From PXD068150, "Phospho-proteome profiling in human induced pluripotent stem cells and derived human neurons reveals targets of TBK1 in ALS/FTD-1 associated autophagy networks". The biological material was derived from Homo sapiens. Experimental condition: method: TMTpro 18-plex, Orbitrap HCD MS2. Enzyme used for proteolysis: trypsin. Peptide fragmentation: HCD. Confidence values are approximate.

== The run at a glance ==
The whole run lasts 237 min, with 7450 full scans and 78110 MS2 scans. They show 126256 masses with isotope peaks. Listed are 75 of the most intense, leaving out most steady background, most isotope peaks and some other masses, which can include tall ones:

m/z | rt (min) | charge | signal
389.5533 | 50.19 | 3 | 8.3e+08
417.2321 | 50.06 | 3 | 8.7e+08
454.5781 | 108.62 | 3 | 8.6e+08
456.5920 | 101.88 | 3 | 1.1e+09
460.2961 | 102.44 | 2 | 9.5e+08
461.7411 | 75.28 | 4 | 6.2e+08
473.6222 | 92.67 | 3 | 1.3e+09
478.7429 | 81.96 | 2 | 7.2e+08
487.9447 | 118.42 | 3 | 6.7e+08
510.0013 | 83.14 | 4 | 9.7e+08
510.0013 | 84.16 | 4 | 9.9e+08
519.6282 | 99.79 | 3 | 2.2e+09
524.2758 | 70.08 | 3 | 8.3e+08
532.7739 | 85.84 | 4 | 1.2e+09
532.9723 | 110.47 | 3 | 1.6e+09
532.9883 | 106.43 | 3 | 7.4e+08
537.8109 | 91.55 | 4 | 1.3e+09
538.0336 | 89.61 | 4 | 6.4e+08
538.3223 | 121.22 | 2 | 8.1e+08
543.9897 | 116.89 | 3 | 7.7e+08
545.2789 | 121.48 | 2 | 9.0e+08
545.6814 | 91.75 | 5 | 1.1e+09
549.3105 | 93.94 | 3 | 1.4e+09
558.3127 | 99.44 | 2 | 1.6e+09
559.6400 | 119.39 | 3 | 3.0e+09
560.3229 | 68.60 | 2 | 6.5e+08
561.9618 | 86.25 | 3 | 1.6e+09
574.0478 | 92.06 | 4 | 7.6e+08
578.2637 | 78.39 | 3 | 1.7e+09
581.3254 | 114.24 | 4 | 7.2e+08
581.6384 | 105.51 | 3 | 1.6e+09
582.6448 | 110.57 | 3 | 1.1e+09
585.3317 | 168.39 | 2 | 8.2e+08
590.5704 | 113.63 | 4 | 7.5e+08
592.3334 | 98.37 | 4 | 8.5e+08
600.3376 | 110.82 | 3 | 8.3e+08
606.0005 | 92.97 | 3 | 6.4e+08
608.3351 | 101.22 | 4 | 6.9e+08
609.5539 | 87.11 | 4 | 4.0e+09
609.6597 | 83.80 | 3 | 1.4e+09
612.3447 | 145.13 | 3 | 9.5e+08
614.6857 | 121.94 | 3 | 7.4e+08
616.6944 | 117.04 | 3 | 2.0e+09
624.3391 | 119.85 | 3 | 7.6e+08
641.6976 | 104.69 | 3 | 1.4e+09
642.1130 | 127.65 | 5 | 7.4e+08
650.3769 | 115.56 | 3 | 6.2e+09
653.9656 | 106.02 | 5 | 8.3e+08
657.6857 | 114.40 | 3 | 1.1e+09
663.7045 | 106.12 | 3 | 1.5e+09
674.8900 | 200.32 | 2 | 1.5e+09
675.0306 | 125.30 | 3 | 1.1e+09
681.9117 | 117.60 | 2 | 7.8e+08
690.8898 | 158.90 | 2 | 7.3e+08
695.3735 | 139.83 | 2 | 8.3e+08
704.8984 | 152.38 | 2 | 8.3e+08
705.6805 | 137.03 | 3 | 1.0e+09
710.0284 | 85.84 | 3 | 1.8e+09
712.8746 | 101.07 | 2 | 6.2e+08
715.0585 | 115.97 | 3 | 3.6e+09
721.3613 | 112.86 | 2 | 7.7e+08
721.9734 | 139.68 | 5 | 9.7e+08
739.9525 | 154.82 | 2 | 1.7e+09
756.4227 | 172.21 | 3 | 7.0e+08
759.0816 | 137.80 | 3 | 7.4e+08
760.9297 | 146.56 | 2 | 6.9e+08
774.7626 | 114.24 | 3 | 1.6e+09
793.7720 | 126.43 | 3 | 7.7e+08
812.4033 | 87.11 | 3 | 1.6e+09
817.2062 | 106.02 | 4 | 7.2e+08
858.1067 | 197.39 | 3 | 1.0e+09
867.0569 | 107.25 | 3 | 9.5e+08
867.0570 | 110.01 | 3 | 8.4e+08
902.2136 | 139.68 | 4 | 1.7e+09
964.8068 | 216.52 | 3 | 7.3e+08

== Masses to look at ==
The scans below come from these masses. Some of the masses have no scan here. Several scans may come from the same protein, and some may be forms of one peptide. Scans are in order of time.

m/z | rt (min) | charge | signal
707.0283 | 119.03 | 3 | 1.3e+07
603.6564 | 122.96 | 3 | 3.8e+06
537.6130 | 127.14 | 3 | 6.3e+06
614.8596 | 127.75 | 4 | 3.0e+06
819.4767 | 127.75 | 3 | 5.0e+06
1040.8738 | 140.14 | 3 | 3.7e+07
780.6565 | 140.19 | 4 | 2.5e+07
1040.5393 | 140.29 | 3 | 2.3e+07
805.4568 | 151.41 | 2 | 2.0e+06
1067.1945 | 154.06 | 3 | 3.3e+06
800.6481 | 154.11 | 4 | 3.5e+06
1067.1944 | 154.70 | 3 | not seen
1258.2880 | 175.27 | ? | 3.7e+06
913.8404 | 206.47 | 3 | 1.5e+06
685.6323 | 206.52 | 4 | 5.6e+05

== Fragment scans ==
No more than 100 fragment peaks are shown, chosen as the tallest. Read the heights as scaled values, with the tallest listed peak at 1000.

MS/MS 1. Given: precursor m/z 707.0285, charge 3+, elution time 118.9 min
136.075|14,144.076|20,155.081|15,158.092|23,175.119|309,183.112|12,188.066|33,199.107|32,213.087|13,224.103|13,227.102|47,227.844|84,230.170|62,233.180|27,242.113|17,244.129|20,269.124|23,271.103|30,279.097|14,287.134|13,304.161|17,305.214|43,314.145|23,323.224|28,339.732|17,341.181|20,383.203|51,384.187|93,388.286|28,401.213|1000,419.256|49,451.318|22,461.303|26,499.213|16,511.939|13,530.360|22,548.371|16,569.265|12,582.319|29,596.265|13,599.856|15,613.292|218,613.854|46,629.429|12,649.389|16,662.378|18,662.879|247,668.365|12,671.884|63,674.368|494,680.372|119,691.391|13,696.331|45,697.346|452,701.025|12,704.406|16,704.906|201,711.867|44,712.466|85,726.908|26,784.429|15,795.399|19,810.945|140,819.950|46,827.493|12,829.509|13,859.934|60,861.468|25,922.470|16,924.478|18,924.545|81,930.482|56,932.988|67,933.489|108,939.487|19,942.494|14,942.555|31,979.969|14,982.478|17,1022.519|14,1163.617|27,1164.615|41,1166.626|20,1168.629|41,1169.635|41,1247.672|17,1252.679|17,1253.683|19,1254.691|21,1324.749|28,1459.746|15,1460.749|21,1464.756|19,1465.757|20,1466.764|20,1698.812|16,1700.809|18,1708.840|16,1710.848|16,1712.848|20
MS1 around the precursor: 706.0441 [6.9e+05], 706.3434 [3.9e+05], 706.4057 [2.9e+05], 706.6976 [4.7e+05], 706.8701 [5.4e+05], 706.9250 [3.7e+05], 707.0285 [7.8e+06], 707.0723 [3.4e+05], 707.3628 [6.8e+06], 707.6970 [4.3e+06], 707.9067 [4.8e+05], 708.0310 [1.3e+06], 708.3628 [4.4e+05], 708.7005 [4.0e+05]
Best candidate: (+304.21)-NYDPK(+304.21)VT(+79.97)PDPER (prob. 0.99)
Interpreted peaks: 175.119: y1; 304.161: y2; 401.213: y3; 613.292: y5; 711.867: y9^2; 1700.809: y11; 419.256: b1; 582.319: b2; 697.346: b3; 613.854: b5^2; 859.934: b9^2; 158.092: y1-NH3; 287.134: y2-NH3; 383.203: y3-H2O; 384.187: y3-NH3; 499.213: y4-NH3; 596.265: y5-NH3; 696.331: y6-H3PO4; 795.399: y7-H3PO4; 1324.749: y9-H3PO4; 662.879: y9-H3PO4^2; 704.906: b7-H3PO4^2; 810.945: b9-H3PO4^2; 674.368: prec-H3PO4^3; 701.025: prec-H2O^3; 199.107: int(PE-CO); 213.087: int(DP); 227.102: int(PE); 279.097: int(YD); 530.360: int(PK(+304.21)); 629.429: int(PK(+304.21)V); 1022.519: int(PK(+304.21)VT(+79.97)PD); 136.075: imm Y; 305.214: cleaved tag

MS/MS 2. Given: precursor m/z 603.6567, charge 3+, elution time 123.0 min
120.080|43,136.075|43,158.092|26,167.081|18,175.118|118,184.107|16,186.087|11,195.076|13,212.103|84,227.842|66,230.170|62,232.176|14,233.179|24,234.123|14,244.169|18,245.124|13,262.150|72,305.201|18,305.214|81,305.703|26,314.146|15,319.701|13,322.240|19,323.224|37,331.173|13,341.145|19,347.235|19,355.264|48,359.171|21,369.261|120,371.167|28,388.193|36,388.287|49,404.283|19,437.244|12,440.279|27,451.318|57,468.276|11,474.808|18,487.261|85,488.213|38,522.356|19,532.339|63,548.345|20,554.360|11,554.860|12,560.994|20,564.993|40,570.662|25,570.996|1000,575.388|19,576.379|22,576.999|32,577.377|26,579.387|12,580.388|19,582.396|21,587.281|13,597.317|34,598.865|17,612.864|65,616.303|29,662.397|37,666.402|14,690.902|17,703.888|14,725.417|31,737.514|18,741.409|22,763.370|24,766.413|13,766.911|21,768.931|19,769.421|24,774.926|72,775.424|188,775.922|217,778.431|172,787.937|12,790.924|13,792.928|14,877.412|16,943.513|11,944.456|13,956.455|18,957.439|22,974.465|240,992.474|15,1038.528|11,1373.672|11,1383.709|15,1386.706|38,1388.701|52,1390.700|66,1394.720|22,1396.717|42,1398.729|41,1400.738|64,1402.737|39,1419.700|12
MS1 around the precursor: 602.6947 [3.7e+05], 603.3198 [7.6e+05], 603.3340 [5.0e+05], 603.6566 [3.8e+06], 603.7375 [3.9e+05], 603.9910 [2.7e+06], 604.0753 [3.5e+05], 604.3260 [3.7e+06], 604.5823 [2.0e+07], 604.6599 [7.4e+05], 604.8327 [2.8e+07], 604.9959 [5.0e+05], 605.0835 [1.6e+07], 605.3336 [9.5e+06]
Best candidate: (+304.21)-K(+304.21)PNFEVGS(+79.97)SR (prob. 0.99)
Interpreted peaks: 175.118: y1; 262.150: y2; 737.514: b1; 369.261: b1^2; 474.808: b3^2; 548.345: b4^2; 612.864: b5^2; 662.397: b6^2; 690.902: b7^2; 158.092: y1-NH3; 245.124: y2-NH3; 331.173: y3-H3PO4; 388.193: y4-H3PO4; 487.261: y5-H3PO4; 616.303: y6-H3PO4; 763.370: y7-H3PO4; 877.412: y8-H3PO4; 974.465: y9-H3PO4; 725.417: b8-H3PO4^2; 768.931: b9-H3PO4^2; 570.996: prec-H3PO4^3; 184.107: int(PN-CO); 212.103: int(PN); 359.171: int(PNF); 488.213: int(PNFE); 587.281: int(PNFEV); 120.080: imm F; 305.214: cleaved tag

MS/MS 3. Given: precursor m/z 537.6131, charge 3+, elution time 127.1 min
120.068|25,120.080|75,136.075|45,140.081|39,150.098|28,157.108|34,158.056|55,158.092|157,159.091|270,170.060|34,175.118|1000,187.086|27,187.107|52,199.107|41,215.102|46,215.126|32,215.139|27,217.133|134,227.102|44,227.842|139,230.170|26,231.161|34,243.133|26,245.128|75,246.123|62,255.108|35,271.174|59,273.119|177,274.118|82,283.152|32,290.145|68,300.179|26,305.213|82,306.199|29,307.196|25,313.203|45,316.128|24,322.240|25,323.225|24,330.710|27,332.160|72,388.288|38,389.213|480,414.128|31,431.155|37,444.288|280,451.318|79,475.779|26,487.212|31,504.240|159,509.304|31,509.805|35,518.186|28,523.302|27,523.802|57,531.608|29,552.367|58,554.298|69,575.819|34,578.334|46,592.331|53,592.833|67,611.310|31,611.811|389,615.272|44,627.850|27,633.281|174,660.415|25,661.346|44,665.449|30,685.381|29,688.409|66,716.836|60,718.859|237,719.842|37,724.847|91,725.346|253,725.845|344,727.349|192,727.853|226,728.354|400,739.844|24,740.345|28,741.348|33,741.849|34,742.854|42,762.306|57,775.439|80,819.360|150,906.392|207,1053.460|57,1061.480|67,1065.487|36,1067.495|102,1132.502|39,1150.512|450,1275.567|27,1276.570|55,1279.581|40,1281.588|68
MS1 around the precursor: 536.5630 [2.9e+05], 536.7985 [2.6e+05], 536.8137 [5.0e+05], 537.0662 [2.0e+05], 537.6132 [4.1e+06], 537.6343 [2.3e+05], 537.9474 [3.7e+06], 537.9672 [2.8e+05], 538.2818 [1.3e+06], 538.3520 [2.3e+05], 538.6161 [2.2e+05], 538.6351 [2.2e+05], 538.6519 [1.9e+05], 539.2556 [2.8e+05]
Best candidate: (+304.21)-RPFSWEDVDR (prob. 0.99)
Interpreted peaks: 175.118: y1; 290.145: y2; 389.213: y3; 504.240: y4; 633.281: y5; 819.360: y6; 906.392: y7; 1053.460: y8; 1150.512: y9; 231.161: b1^2; 554.298: b6^2; 611.811: b7^2; 661.346: b8^2; 718.859: b9^2; 157.108: y1-H2O; 158.092: y1-NH3; 273.119: y2-NH3; 487.212: y4-NH3; 615.272: y5-H2O; 1132.502: y9-H2O; 271.174: b2-NH3^2; 688.409: b3-NH3; 775.439: b4-NH3; 531.608: prec-H2O^3; 187.107: int(DV-CO); 215.102: int(DV); 217.133: int(PF-CO); 245.128: int(PF); 246.123: int(SW-CO); 274.118: int(SW); 316.128: int(WE); 332.160: int(PFS); 431.155: int(WED); 518.186: int(SWED); 762.306: int(PFSWED); 120.080: imm F; 159.091: imm W; 305.213: cleaved tag

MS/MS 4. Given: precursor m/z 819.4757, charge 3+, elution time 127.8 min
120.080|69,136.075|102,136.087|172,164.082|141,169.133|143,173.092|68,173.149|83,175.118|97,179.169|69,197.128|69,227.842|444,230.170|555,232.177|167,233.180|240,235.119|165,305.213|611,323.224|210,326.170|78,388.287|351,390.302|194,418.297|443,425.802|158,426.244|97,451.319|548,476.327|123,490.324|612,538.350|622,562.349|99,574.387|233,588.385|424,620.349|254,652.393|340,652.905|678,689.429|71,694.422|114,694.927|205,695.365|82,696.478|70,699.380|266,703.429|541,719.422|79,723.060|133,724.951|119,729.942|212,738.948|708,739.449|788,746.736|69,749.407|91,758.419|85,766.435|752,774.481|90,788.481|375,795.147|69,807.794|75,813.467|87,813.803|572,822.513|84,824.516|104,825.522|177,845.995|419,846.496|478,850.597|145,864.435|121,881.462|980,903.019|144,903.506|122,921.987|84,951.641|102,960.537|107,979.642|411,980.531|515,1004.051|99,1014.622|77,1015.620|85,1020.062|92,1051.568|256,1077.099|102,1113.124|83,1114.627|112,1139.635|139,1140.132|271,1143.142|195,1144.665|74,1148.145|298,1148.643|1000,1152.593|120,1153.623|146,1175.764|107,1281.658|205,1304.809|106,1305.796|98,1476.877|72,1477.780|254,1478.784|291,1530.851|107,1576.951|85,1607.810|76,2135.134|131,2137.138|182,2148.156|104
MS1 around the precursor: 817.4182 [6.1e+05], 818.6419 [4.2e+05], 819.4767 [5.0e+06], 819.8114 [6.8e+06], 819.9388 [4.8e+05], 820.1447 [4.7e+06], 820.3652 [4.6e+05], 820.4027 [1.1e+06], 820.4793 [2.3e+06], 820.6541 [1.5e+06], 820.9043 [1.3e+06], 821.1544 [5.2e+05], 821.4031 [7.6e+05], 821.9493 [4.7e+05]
Best candidate: (+304.21)-LK(+304.21)EPVETAVDNNSK(+304.21) (prob. 0.99)
Interpreted peaks: 451.319: y1; 538.350: y2; 652.393: y3; 766.435: y4; 881.462: y5; 980.531: y6; 1051.568: y7; 1281.658: y9; 1477.780: y11; 1020.062: y13^2; 418.297: b1; 850.597: b2; 425.802: b2^2; 979.642: b3; 490.324: b3^2; 1175.764: b5; 588.385: b5^2; 1304.809: b6; 652.905: b6^2; 703.429: b7^2; 1476.877: b8; 738.948: b8^2; 788.481: b9^2; 845.995: b10^2; 903.019: b11^2; 749.407: y4-NH3; 864.435: y5-NH3; 694.422: b7-H2O^2; 729.942: b8-H2O^2; 390.302: a1; 951.641: a3; 813.467: prec-H2O^3; 813.803: prec-NH3^3; 169.133: int(PV-CO); 173.092: int(TA); 197.128: int(PV); 326.170: int(EPV); 562.349: int(K(+304.21)E); 305.213: cleaved tag; 739.449: b8^2 iso1; 846.496: b10^2 iso1; 1478.784: y11 iso1

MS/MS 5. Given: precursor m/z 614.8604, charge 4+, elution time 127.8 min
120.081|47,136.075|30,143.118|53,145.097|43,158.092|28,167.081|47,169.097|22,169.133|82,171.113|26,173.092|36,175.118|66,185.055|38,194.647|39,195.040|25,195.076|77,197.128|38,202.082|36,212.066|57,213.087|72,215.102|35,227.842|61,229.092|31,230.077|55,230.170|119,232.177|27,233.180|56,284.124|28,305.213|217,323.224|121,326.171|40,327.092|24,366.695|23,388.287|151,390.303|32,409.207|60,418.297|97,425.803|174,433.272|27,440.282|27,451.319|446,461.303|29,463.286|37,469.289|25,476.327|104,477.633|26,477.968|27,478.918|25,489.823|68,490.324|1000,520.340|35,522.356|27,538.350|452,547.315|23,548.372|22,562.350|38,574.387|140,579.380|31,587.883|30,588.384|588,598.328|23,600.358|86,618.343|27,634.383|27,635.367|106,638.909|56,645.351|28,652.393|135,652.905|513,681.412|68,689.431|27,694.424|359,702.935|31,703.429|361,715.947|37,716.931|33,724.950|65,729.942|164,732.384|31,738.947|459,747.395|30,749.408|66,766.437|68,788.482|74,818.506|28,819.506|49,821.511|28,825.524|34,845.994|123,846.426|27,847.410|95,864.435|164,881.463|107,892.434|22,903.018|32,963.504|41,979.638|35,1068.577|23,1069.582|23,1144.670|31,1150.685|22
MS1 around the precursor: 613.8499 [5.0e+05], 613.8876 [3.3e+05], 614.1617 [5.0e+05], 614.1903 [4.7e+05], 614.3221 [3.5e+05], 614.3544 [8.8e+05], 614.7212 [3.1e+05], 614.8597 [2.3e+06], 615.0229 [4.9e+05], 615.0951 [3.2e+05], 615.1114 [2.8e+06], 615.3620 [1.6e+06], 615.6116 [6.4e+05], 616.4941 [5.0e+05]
Same neutral mass as scan 4, in a different charge state and at about the same time. Recurring here: that scan's b9^2, b10^2, b11^2, y1, y2, y3, y4 and y5.
Best candidate: (+304.21)-LK(+304.21)EPVETAVDNNSK(+304.21) (prob. 0.99)
Interpreted peaks: 451.319: y1; 538.350: y2; 652.393: y3; 766.437: y4; 881.463: y5; 418.297: b1; 425.803: b2^2; 979.638: b3; 490.324: b3^2; 588.384: b5^2; 652.905: b6^2; 703.429: b7^2; 738.947: b8^2; 788.482: b9^2; 845.994: b10^2; 903.018: b11^2; 520.340: y2-H2O; 634.383: y3-H2O; 635.367: y3-NH3; 749.408: y4-NH3; 864.435: y5-NH3; 963.504: y6-NH3; 579.380: b5-H2O^2; 694.424: b7-H2O^2; 729.942: b8-H2O^2; 390.303: a1; 143.118: int(AV-CO); 145.097: int(TA-CO); 169.133: int(PV-CO); 171.113: int(AV); 173.092: int(TA); 197.128: int(PV); 202.082: int(NS); 215.102: int(VD); 229.092: int(NN); 230.077: int(DN); 326.171: int(EPV); 562.350: int(K(+304.21)E); 305.213: cleaved tag

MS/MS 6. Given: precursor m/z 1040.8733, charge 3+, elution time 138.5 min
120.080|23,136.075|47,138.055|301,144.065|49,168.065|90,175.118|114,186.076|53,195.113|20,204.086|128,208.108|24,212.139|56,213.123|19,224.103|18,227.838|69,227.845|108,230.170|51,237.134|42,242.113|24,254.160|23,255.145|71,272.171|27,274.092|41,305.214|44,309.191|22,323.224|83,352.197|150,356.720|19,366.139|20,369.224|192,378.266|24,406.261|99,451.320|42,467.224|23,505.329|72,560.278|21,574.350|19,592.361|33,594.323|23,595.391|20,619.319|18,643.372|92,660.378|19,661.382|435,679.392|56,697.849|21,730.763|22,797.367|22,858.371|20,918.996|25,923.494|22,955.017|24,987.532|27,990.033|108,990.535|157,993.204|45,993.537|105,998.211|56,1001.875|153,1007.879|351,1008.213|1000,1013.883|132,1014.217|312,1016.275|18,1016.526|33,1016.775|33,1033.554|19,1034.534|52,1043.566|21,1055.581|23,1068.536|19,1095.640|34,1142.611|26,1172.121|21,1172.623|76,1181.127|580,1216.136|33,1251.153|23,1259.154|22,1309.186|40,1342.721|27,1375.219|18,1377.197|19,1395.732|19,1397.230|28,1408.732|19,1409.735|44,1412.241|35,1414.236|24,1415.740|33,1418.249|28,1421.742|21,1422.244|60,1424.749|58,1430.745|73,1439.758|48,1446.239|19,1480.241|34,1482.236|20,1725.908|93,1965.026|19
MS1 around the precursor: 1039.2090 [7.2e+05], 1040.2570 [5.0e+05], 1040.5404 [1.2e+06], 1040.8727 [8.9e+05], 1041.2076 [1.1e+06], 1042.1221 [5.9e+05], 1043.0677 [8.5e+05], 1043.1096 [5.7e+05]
Best candidate: (+304.21)-TVSS(+79.97)PPTSPRPGSAATVSASTSNIIPPR at M+1 (prob. 0.75); alternatively (+304.21)-TVSSPPTS(+79.97)PRPGSAATVSASTSNIIPPR at M+1 (prob. 0.10); alternatively (+304.21)-TVSSPPT(+79.97)SPRPGSAATVSASTSNIIPPR at M+1 (prob. 0.10)
Too few site-determining ions to place the modification firmly.
Interpreted peaks (first sequence): 175.118: y1; 272.171: y2; 369.224: y3; 595.391: y5; 1055.581: y10; 1142.611: y11; 1342.721: y13; 1725.908: y18; 990.033: y20^2; 1033.554: y21^2; 1181.127: y24^2; 406.261: b1; 505.329: b2; 592.361: b3; 697.849: b10^2; 1068.536: b19^2; 254.160: y2-H2O; 255.145: y2-NH3; 352.197: y3-NH3; 1172.121: y24-H2O^2; 1172.623: y24-NH3^2; 1259.154: y26-H3PO4^2; 574.350: b3-H2O; 661.382: b4-H3PO4; 1043.566: b8-H3PO4; 378.266: a1; 1007.879: prec-H3PO4^3; 1034.534: prec-H2O^3; 224.103: int(PGS-H2O); 242.113: int(PGS); 305.214: cleaved tag; 990.535: y20^2 iso1; 1008.213: prec-H3PO4^3 iso1

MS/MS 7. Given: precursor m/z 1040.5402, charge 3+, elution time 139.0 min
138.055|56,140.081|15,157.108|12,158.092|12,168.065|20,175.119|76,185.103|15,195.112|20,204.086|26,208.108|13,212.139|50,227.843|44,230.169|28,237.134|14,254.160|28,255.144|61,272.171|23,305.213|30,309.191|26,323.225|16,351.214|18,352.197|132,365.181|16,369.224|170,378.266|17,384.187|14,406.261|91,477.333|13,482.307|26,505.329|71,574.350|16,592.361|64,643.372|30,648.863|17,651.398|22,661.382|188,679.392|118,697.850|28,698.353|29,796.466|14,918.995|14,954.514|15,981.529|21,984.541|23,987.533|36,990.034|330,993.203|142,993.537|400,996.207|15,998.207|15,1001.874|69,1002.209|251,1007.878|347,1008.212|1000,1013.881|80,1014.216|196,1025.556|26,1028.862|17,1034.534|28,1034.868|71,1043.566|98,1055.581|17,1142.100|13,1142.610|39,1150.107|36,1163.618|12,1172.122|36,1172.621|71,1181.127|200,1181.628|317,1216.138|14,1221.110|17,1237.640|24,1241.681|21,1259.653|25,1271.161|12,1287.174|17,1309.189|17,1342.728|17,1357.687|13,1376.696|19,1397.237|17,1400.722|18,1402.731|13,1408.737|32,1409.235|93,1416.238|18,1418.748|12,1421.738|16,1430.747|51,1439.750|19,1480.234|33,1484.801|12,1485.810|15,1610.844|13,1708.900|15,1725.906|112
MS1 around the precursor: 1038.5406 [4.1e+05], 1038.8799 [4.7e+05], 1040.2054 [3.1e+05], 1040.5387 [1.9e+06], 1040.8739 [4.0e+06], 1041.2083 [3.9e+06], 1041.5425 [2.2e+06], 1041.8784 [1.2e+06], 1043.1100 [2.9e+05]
Best candidate: (+304.21)-TVSSPPTS(+79.97)PRPGSAATVSASTSNIIPPR (prob. 0.90); alternatively (+304.21)-TVSSPPT(+79.97)SPRPGSAATVSASTSNIIPPR (prob. 0.05)
Too few site-determining ions to place the modification firmly.
Interpreted peaks (first sequence): 175.119: y1; 272.171: y2; 369.224: y3; 482.307: y4; 796.466: y7; 984.541: y9; 1055.581: y10; 1142.610: y11; 1241.681: y12; 1342.728: y13; 1484.801: y15; 1725.906: y18; 990.034: y20^2; 1221.110: y24^2; 406.261: b1; 505.329: b2; 592.361: b3; 679.392: b4; 697.850: b10^2; 157.108: y1-H2O; 158.092: y1-NH3; 254.160: y2-H2O; 255.144: y2-NH3; 351.214: y3-H2O; 352.197: y3-NH3; 1610.844: y17-H2O; 981.529: y20-NH3^2; 1172.122: y24-H3PO4^2; 574.350: b3-H2O; 661.382: b4-H2O; 1043.566: b8-H3PO4; 1376.696: b10-H2O; 648.863: b10-H3PO4^2; 378.266: a1; 477.333: a2; 651.398: a4; 1007.878: prec-H3PO4^3; 1034.534: prec-H2O^3; 1034.868: prec-NH3^3; 384.187: int(PGSAA); 305.213: cleaved tag; 698.353: b10^2 iso1; 1008.212: prec-H3PO4^3 iso1; 1172.621: y24-H3PO4^2 iso1; 1485.810: y15 iso1

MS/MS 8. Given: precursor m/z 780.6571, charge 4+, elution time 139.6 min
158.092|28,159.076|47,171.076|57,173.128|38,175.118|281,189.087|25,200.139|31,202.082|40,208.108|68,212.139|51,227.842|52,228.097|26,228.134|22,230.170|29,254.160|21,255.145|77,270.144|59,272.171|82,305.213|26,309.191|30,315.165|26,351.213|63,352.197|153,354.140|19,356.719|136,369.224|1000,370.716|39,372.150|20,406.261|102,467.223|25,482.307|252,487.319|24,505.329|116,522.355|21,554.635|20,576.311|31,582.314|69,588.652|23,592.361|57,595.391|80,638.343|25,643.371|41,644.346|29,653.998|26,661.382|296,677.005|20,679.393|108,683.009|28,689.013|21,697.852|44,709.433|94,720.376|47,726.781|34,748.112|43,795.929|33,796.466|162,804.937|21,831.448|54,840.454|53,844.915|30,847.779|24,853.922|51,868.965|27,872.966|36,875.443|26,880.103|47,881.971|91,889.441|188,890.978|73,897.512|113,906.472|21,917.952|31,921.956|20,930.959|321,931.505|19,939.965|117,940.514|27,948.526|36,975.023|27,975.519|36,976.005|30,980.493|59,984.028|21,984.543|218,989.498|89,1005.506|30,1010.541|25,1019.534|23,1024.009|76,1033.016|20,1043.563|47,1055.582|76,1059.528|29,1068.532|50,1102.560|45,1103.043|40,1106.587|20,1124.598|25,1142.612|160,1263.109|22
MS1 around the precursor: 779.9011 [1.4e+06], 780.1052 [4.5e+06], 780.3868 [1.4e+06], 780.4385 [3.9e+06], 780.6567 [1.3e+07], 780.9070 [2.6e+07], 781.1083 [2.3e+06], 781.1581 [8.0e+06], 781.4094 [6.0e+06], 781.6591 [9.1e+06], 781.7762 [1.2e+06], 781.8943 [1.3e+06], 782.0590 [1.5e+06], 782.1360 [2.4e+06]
Same neutral mass as scan 7, at another charge. The peaks in common include that scan's y1, y2, y3, y4, y7, y9, y10 and y11.
Best candidate: (+304.21)-TVSSPPTS(+79.97)PRPGSAATVSASTSNIIPPR (prob. 0.80); alternatively (+304.21)-TVSSPPT(+79.97)SPRPGSAATVSASTSNIIPPR (prob. 0.10); alternatively (+304.21)-TVSS(+79.97)PPTSPRPGSAATVSASTSNIIPPR (prob. 0.05)
Too few site-determining ions to place the modification firmly.
Interpreted peaks (first sequence): 175.118: y1; 272.171: y2; 369.224: y3; 482.307: y4; 595.391: y5; 709.433: y6; 796.466: y7; 897.512: y8; 984.543: y9; 1055.582: y10; 1142.612: y11; 406.261: b1; 505.329: b2; 592.361: b3; 679.393: b4; 697.852: b10^2; 853.922: b14^2; 889.441: b15^2; 939.965: b16^2; 989.498: b17^2; 1033.016: b18^2; 1068.532: b19^2; 1263.109: b23^2; 158.092: y1-NH3; 254.160: y2-H2O; 255.145: y2-NH3; 351.213: y3-H2O; 352.197: y3-NH3; 1124.598: y11-H2O; 487.319: b2-H2O; 661.382: b4-H2O; 1043.563: b8-H3PO4; 804.937: b14-H3PO4^2; 844.915: b14-H2O^2; 840.454: b15-H3PO4^2; 890.978: b16-H3PO4^2; 930.959: b16-H2O^2; 940.514: b17-H3PO4^2; 980.493: b17-H2O^2; 984.028: b18-H3PO4^2; 1024.009: b18-H2O^2; 1059.528: b19-H2O^2; 1103.043: b20-H2O^2; 159.076: int(SA); 171.076: int(ST-H2O); 189.087: int(ST); 200.139: int(NI-CO); 202.082: int(SN); 228.134: int(NI); 315.165: int(SNI); 305.213: cleaved tag

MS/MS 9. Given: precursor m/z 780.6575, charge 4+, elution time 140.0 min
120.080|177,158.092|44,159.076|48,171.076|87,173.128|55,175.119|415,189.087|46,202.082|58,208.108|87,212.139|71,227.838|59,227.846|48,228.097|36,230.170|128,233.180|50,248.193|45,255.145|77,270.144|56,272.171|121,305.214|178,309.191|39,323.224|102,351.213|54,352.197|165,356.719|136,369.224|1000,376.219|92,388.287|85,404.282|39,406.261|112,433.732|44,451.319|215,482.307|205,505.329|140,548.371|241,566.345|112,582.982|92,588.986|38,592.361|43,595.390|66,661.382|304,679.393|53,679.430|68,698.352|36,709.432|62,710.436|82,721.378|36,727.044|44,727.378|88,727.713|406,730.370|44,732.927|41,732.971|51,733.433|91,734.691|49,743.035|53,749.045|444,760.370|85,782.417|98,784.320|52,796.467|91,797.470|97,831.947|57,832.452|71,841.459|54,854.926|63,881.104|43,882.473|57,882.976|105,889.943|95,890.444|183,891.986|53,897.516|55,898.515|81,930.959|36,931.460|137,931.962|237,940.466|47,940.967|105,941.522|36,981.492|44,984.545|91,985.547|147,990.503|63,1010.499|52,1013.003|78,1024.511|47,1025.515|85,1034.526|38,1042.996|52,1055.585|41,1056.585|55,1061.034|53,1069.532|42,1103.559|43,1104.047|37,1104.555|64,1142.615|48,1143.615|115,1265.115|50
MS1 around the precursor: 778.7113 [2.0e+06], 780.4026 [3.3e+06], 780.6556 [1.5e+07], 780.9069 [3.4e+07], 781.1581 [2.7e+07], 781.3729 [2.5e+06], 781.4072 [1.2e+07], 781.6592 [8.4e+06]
Best candidate: (+304.21)-TVSSPPTS(+79.97)PRPGSAATVSASTSNIIPPR (prob. 0.40); alternatively (+304.21)-TVSSPPTSPRPGS(+79.97)AATVSASTSNIIPPR (prob. 0.20); alternatively (+304.21)-TVSS(+79.97)PPTSPRPGSAATVSASTSNIIPPR (prob. 0.15); alternatively (+304.21)-TVSSPPTSPRPGSAAT(+79.97)VSASTSNIIPPR (prob. 0.10)
Too few site-determining ions to place the modification firmly.
Interpreted peaks (first sequence): 175.119: y1; 272.171: y2; 369.224: y3; 482.307: y4; 595.390: y5; 709.432: y6; 796.467: y7; 897.516: y8; 984.545: y9; 1055.585: y10; 1142.615: y11; 406.261: b1; 505.329: b2; 592.361: b3; 679.393: b4; 158.092: y1-NH3; 255.145: y2-NH3; 351.213: y3-H2O; 352.197: y3-NH3; 661.382: b4-H2O; 930.959: b16-H2O^2; 931.460: b16-NH3^2; 1024.511: b18-NH3^2; 305.214: cleaved tag; 931.962: b16-NH3^2 iso1

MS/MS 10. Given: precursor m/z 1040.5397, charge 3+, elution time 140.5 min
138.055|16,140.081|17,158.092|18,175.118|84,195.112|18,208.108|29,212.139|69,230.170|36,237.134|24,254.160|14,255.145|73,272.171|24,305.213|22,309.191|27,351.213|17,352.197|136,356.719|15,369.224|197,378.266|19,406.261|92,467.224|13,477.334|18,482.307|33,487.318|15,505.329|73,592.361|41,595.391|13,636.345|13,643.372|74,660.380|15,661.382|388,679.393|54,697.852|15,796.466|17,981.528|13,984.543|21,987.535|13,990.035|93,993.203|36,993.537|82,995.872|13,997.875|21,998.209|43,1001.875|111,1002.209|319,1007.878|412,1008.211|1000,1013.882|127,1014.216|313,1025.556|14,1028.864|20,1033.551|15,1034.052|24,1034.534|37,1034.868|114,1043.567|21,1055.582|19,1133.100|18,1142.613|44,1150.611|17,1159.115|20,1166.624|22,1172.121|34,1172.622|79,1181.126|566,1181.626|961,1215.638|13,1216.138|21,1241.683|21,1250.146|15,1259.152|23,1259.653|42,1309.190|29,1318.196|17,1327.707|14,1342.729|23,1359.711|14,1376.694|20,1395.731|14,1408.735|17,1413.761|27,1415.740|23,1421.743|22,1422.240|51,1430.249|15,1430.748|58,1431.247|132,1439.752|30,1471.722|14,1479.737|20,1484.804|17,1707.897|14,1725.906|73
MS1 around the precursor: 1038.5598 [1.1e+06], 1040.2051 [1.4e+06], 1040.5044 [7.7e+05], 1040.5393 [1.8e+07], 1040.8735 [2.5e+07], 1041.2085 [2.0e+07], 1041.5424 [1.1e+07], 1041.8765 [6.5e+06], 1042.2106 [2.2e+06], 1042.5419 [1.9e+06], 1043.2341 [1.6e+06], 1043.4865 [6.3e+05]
Same precursor as scan 7, but 2 min later. A modification may sit on another residue here, which would move the fragments between the two sites. Recurring here: that scan's y9, y10, y11, y12, y13, y15, y18 and y20^2.
Best candidate: (+304.21)-TVSS(+79.97)PPTSPRPGSAATVSASTSNIIPPR (prob. 0.75); alternatively (+304.21)-TVSSPPT(+79.97)SPRPGSAATVSASTSNIIPPR (prob. 0.15); alternatively (+304.21)-TVSSPPTS(+79.97)PRPGSAATVSASTSNIIPPR (prob. 0.10)
Too few site-determining ions to place the modification firmly.
Interpreted peaks (first sequence): 175.118: y1; 272.171: y2; 369.224: y3; 482.307: y4; 595.391: y5; 796.466: y7; 984.543: y9; 1055.582: y10; 1142.613: y11; 1241.683: y12; 1342.729: y13; 1413.761: y14; 1484.804: y15; 1725.906: y18; 990.035: y20^2; 1033.551: y21^2; 1181.126: y24^2; 406.261: b1; 505.329: b2; 592.361: b3; 697.852: b10^2; 158.092: y1-NH3; 254.160: y2-H2O; 255.145: y2-NH3; 351.213: y3-H2O; 352.197: y3-NH3; 1707.897: y18-H2O; 981.528: y20-NH3^2; 1172.121: y24-H2O^2; 1172.622: y24-NH3^2; 1215.638: y25-H3PO4^2; 1259.152: y26-H3PO4^2; 487.318: b2-H2O; 661.382: b4-H3PO4; 1043.567: b8-H3PO4; 1376.694: b10-H2O; 378.266: a1; 477.334: a2; 1007.878: prec-H3PO4^3; 1034.534: prec-H2O^3; 1034.868: prec-NH3^3; 195.112: int(PP); 636.345: int(PPTSPR); 305.213: cleaved tag; 1008.211: prec-H3PO4^3 iso1; 1034.052: y21^2 iso1; 1181.626: y24^2 iso1; 1216.138: y25-H3PO4^2 iso1; 1259.653: y26-H3PO4^2 iso1

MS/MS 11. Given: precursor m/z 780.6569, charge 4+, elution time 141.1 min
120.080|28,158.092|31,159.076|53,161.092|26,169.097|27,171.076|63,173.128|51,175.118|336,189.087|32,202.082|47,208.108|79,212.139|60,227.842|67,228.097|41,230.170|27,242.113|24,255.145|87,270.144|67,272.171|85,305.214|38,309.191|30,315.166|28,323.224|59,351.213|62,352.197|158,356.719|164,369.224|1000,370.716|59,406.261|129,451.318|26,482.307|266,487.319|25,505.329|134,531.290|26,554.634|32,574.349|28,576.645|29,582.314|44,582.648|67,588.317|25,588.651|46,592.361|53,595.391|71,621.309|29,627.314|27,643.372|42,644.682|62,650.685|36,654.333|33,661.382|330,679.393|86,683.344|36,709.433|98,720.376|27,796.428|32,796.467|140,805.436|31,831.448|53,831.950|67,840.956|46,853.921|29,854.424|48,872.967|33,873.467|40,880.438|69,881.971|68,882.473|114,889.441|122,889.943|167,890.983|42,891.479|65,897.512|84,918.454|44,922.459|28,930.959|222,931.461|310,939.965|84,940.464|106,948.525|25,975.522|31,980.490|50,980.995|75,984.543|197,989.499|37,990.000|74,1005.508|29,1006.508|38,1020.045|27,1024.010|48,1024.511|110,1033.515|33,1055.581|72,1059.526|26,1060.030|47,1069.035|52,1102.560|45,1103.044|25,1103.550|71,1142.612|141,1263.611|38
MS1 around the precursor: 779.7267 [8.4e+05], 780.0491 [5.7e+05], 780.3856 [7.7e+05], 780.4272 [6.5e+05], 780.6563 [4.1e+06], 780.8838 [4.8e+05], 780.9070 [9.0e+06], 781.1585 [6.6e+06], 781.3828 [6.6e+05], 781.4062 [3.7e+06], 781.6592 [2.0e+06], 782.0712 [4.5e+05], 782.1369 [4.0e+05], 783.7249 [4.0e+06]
Best candidate: (+304.21)-TVSSPPTS(+79.97)PRPGSAATVSASTSNIIPPR (prob. 0.45); alternatively (+304.21)-TVSSPPTSPRPGS(+79.97)AATVSASTSNIIPPR (prob. 0.35); alternatively (+304.21)-TVSS(+79.97)PPTSPRPGSAATVSASTSNIIPPR (prob. 0.10); alternatively (+304.21)-TVSSPPT(+79.97)SPRPGSAATVSASTSNIIPPR (prob. 0.10)
Too few site-determining ions to place the modification firmly.
Interpreted peaks (first sequence): 175.118: y1; 272.171: y2; 369.224: y3; 482.307: y4; 595.391: y5; 709.433: y6; 796.467: y7; 897.512: y8; 984.543: y9; 1055.581: y10; 1142.612: y11; 406.261: b1; 505.329: b2; 592.361: b3; 679.393: b4; 853.921: b14^2; 889.441: b15^2; 939.965: b16^2; 989.499: b17^2; 158.092: y1-NH3; 255.145: y2-NH3; 351.213: y3-H2O; 352.197: y3-NH3; 487.319: b2-H2O; 574.349: b3-H2O; 661.382: b4-H2O; 880.438: b15-H2O^2; 890.983: b16-H3PO4^2; 930.959: b16-H2O^2; 980.490: b17-H2O^2; 1024.010: b18-H2O^2; 1059.526: b19-H2O^2; 1103.044: b20-H2O^2; 159.076: int(SA); 161.092: int(ST-CO); 171.076: int(ST-H2O); 189.087: int(ST); 202.082: int(SN); 242.113: int(PGS); 315.166: int(SNI); 305.214: cleaved tag; 854.424: b14^2 iso1; 889.943: b15^2 iso1; 891.479: b16-H3PO4^2 iso1; 931.461: b16-H2O^2 iso1; 940.464: b16^2 iso1; 980.995: b17-H2O^2 iso1; 990.000: b17^2 iso1; 1024.511: b18-H2O^2 iso1; 1060.030: b19-H2O^2 iso1

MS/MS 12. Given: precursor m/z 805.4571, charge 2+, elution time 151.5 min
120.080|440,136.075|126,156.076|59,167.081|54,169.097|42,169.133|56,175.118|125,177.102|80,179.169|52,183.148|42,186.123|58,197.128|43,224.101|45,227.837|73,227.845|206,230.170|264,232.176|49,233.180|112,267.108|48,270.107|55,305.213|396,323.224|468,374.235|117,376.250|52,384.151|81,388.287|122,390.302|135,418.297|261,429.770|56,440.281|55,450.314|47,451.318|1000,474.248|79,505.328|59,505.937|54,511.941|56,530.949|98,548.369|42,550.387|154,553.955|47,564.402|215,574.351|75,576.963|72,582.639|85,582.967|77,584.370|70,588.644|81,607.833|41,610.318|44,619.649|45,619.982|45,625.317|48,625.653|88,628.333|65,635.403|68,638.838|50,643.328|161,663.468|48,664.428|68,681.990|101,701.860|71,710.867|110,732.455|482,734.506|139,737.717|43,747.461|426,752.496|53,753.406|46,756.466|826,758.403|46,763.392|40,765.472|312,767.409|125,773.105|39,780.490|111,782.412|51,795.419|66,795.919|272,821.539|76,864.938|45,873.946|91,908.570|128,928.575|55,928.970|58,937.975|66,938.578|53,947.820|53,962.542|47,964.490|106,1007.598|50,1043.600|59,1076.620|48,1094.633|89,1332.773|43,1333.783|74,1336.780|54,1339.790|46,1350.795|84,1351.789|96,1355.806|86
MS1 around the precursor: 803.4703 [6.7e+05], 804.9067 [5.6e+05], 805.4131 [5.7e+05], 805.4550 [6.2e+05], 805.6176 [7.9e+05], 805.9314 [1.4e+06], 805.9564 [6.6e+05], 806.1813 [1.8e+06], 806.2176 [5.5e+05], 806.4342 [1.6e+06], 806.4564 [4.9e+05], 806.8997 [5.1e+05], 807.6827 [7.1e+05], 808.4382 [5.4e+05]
Best candidate: (+304.21)-ISS(+79.97)TSSLVK(+304.21) (prob. 0.85)
Interpreted peaks: 451.318: y1; 550.387: y2; 663.468: y3; 938.578: y6; 418.297: b1; 505.328: b2; 1007.598: y7-H3PO4; 1094.633: y8-H3PO4; 574.351: b3-H3PO4; 962.542: b7-H3PO4; 390.302: a1; 756.466: prec-H3PO4^2; 305.213: cleaved tag

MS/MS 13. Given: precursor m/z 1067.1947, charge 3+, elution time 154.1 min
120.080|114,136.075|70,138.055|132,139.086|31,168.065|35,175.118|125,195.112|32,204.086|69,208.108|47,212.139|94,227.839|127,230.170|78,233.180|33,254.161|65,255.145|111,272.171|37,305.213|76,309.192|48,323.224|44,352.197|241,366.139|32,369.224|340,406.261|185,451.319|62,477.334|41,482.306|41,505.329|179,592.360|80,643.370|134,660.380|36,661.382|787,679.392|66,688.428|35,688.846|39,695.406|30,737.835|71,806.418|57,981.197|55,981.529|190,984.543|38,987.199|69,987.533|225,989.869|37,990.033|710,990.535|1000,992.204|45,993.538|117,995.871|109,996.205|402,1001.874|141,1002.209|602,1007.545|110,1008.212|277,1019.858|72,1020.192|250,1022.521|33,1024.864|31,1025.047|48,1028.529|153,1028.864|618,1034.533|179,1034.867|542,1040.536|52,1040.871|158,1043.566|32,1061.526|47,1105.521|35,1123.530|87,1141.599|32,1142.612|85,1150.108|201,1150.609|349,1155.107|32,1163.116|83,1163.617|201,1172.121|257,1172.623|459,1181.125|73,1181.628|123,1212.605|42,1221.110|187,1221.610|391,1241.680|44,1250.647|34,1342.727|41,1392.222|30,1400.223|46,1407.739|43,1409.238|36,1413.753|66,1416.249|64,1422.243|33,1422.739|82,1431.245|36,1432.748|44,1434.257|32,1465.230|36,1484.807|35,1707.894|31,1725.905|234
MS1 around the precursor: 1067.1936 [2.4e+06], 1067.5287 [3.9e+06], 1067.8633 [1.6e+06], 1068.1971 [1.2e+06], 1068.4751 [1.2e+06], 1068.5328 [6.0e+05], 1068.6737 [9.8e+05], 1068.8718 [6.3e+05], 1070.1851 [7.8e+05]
Compared with scan 7, the neutral mass is about 79.96 Da heavier. The peaks in common include scan 7's y9, y11, y12, y13, y15, y18, y20^2 and y24^2. Moved by the same mass, divided by the ion's charge: scan 7's b10^2 to 737.835.
Best candidate: (+304.21)-TVSS(+79.97)PPTS(+79.97)PRPGSAATVSASTSNIIPPR (prob. 0.95)
Interpreted peaks: 175.118: y1; 272.171: y2; 369.224: y3; 482.306: y4; 984.543: y9; 1142.612: y11; 1241.680: y12; 1342.727: y13; 1413.753: y14; 1484.807: y15; 1725.905: y18; 990.033: y20^2; 1221.110: y24^2; 406.261: b1; 505.329: b2; 592.360: b3; 737.835: b10^2; 254.161: y2-H2O; 255.145: y2-NH3; 352.197: y3-NH3; 806.418: y17-NH3^2; 1707.894: y18-H2O; 981.529: y20-NH3^2; 1172.121: y24-H3PO4^2; 1212.605: y24-NH3^2; 661.382: b4-H3PO4; 1123.530: b8-H3PO4; 688.846: b10-H3PO4^2; 477.334: a2; 1034.533: prec-H3PO4^3; 305.213: cleaved tag; 990.535: y20^2 iso1; 1034.867: prec-H3PO4^3 iso1; 1172.623: y24-H3PO4^2 iso1; 1221.610: y24^2 iso1

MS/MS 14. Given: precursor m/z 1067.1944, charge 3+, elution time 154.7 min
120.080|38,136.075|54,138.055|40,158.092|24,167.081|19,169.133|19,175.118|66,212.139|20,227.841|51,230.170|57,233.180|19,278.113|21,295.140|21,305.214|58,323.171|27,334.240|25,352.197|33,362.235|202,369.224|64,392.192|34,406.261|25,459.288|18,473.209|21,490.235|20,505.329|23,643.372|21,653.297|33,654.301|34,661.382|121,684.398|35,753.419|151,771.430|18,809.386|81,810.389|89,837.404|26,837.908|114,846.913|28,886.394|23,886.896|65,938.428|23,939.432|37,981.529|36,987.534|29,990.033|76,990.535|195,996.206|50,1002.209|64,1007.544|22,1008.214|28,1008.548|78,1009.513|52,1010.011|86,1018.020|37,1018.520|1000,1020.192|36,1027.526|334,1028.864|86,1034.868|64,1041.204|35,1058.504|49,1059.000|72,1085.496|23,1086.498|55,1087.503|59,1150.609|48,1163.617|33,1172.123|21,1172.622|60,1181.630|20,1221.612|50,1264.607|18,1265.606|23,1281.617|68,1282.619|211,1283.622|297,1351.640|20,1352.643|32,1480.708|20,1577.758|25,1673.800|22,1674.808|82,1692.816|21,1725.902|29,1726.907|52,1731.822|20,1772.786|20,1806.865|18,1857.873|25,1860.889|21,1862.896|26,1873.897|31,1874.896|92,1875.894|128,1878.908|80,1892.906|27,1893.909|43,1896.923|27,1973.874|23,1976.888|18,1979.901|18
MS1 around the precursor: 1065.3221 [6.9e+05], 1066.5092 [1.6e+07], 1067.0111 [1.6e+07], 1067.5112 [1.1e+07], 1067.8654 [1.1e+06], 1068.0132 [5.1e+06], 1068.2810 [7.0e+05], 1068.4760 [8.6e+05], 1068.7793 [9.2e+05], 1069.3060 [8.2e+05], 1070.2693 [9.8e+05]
The same precursor as scan 13. Shared peaks include that scan's b1, b2, y1, y3, y18 and y20^2.
Best candidate: (+304.21)-TVSS(+79.97)PPTS(+79.97)PRPGSAATVSASTSNIIPPR (prob. 0.70); alternatively (+304.21)-TVS(+79.97)SPPTS(+79.97)PRPGSAATVSASTSNIIPPR (prob. 0.10)
Too few site-determining ions to place the modification firmly.
Interpreted peaks (first sequence): 175.118: y1; 369.224: y3; 1725.902: y18; 990.033: y20^2; 406.261: b1; 505.329: b2; 158.092: y1-NH3; 352.197: y3-NH3; 981.529: y20-NH3^2; 1172.123: y24-H3PO4^2; 661.382: b4-H3PO4; 305.214: cleaved tag; 1726.907: y18 iso1

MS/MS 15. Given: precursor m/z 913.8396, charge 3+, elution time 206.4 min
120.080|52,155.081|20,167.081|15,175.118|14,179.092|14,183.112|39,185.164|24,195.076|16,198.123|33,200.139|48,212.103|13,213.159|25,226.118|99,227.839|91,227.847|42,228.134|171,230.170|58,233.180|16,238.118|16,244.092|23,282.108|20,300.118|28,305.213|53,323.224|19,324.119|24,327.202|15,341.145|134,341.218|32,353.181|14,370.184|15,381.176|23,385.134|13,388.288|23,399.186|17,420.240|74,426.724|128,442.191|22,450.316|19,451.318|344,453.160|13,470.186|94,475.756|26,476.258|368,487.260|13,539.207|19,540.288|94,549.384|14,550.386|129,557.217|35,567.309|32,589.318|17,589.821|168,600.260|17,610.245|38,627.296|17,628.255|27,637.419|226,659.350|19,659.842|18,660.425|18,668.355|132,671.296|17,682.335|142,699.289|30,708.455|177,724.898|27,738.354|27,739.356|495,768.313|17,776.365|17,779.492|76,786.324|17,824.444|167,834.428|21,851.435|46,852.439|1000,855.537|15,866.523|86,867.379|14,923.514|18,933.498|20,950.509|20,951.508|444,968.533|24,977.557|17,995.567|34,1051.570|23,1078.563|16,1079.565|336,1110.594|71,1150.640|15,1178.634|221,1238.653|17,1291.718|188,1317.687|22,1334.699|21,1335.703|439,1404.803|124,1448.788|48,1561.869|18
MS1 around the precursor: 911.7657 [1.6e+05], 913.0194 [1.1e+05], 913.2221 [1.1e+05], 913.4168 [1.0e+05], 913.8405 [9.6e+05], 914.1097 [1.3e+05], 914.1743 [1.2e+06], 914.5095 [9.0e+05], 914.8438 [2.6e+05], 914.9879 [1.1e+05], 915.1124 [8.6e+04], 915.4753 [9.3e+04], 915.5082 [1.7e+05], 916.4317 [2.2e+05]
Best candidate: (+304.21)-DFDGLVQVIIPQDESAASVK(+304.21) (prob. 0.99)
Interpreted peaks: 451.318: y1; 550.386: y2; 637.419: y3; 708.455: y4; 779.492: y5; 866.523: y6; 995.567: y7; 1110.594: y8; 1238.653: y9; 1335.703: y10; 668.355: y10^2; 1448.788: y11; 724.898: y11^2; 1561.869: y12; 420.240: b1; 567.309: b2; 682.335: b3; 739.356: b4; 852.439: b5; 951.508: b6; 1079.565: b7; 1178.634: b8; 1291.718: b9; 1404.803: b10; 977.557: y7-H2O; 1317.687: y10-H2O; 659.350: y10-H2O^2; 659.842: y10-NH3^2; 834.428: b5-H2O; 933.498: b6-H2O; 824.444: a5; 923.514: a6; 1051.570: a7; 1150.640: a8; 185.164: int(LV-CO); 198.123: int(PQ-CO); 200.139: int(VQ-CO); 213.159: int(LV); 226.118: int(PQ); 228.134: int(VQ); 244.092: int(QD); 327.202: int(VQV); 341.145: int(PQD); 341.218: int(LVQ); 470.186: int(PQDE); 557.217: int(PQDES); 628.255: int(PQDESA); 120.080: imm F; 305.213: cleaved tag

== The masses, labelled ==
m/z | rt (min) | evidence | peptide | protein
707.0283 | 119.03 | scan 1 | (+304.21)-NYDPK(+304.21)VT(+79.97)PDPER | SRP72
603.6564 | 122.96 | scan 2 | (+304.21)-K(+304.21)PNFEVGS(+79.97)SR | CIAPIN1
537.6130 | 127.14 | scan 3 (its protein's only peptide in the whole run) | (+304.21)-RPFSWEDVDR | BRD1 (rests on one peptide)
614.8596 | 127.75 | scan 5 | (+304.21)-LK(+304.21)EPVETAVDNNSK(+304.21) | CIAPIN1
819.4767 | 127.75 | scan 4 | (+304.21)-LK(+304.21)EPVETAVDNNSK(+304.21) | CIAPIN1
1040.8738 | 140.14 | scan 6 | (+304.21)-TVSS(+79.97)PPTSPRPGSAATVSASTSNIIPPR at M+1 (site uncertain) | SRP72
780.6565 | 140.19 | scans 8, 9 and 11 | (+304.21)-TVSSPPTS(+79.97)PRPGSAATVSASTSNIIPPR (site uncertain) | SRP72
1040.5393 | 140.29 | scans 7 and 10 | (+304.21)-TVSSPPTS(+79.97)PRPGSAATVSASTSNIIPPR (site uncertain) | SRP72
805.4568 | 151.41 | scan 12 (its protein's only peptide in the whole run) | (+304.21)-ISS(+79.97)TSSLVK(+304.21) | BDP1 (rests on one peptide)
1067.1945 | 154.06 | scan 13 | (+304.21)-TVSS(+79.97)PPTS(+79.97)PRPGSAATVSASTSNIIPPR | SRP72
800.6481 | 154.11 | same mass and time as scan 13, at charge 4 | (+304.21)-TVSS(+79.97)PPTS(+79.97)PRPGSAATVSASTSNIIPPR | SRP72
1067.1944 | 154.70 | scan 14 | (+304.21)-TVSS(+79.97)PPTS(+79.97)PRPGSAATVSASTSNIIPPR (site uncertain) | SRP72
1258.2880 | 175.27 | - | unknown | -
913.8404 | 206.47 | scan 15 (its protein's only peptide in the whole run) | (+304.21)-DFDGLVQVIIPQDESAASVK(+304.21) | DARS2 (rests on one peptide)
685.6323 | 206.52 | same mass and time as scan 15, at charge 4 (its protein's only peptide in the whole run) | (+304.21)-DFDGLVQVIIPQDESAASVK(+304.21) | DARS2 (rests on one peptide)

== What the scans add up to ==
- Scans 1, 6, 7, 8, 9, 10, 11, 13 and 14: 2 peptides of Signal recognition particle subunit SRP72 (SRP72, O76094). These scans cover residues 565-576 and 618-645 of its 671 residues.
- Scans 2, 4 and 5: 2 peptides of Anamorsin (CIAPIN1, Q6FI81). These scans cover residues 95-108 and 163-172 of its 312 residues.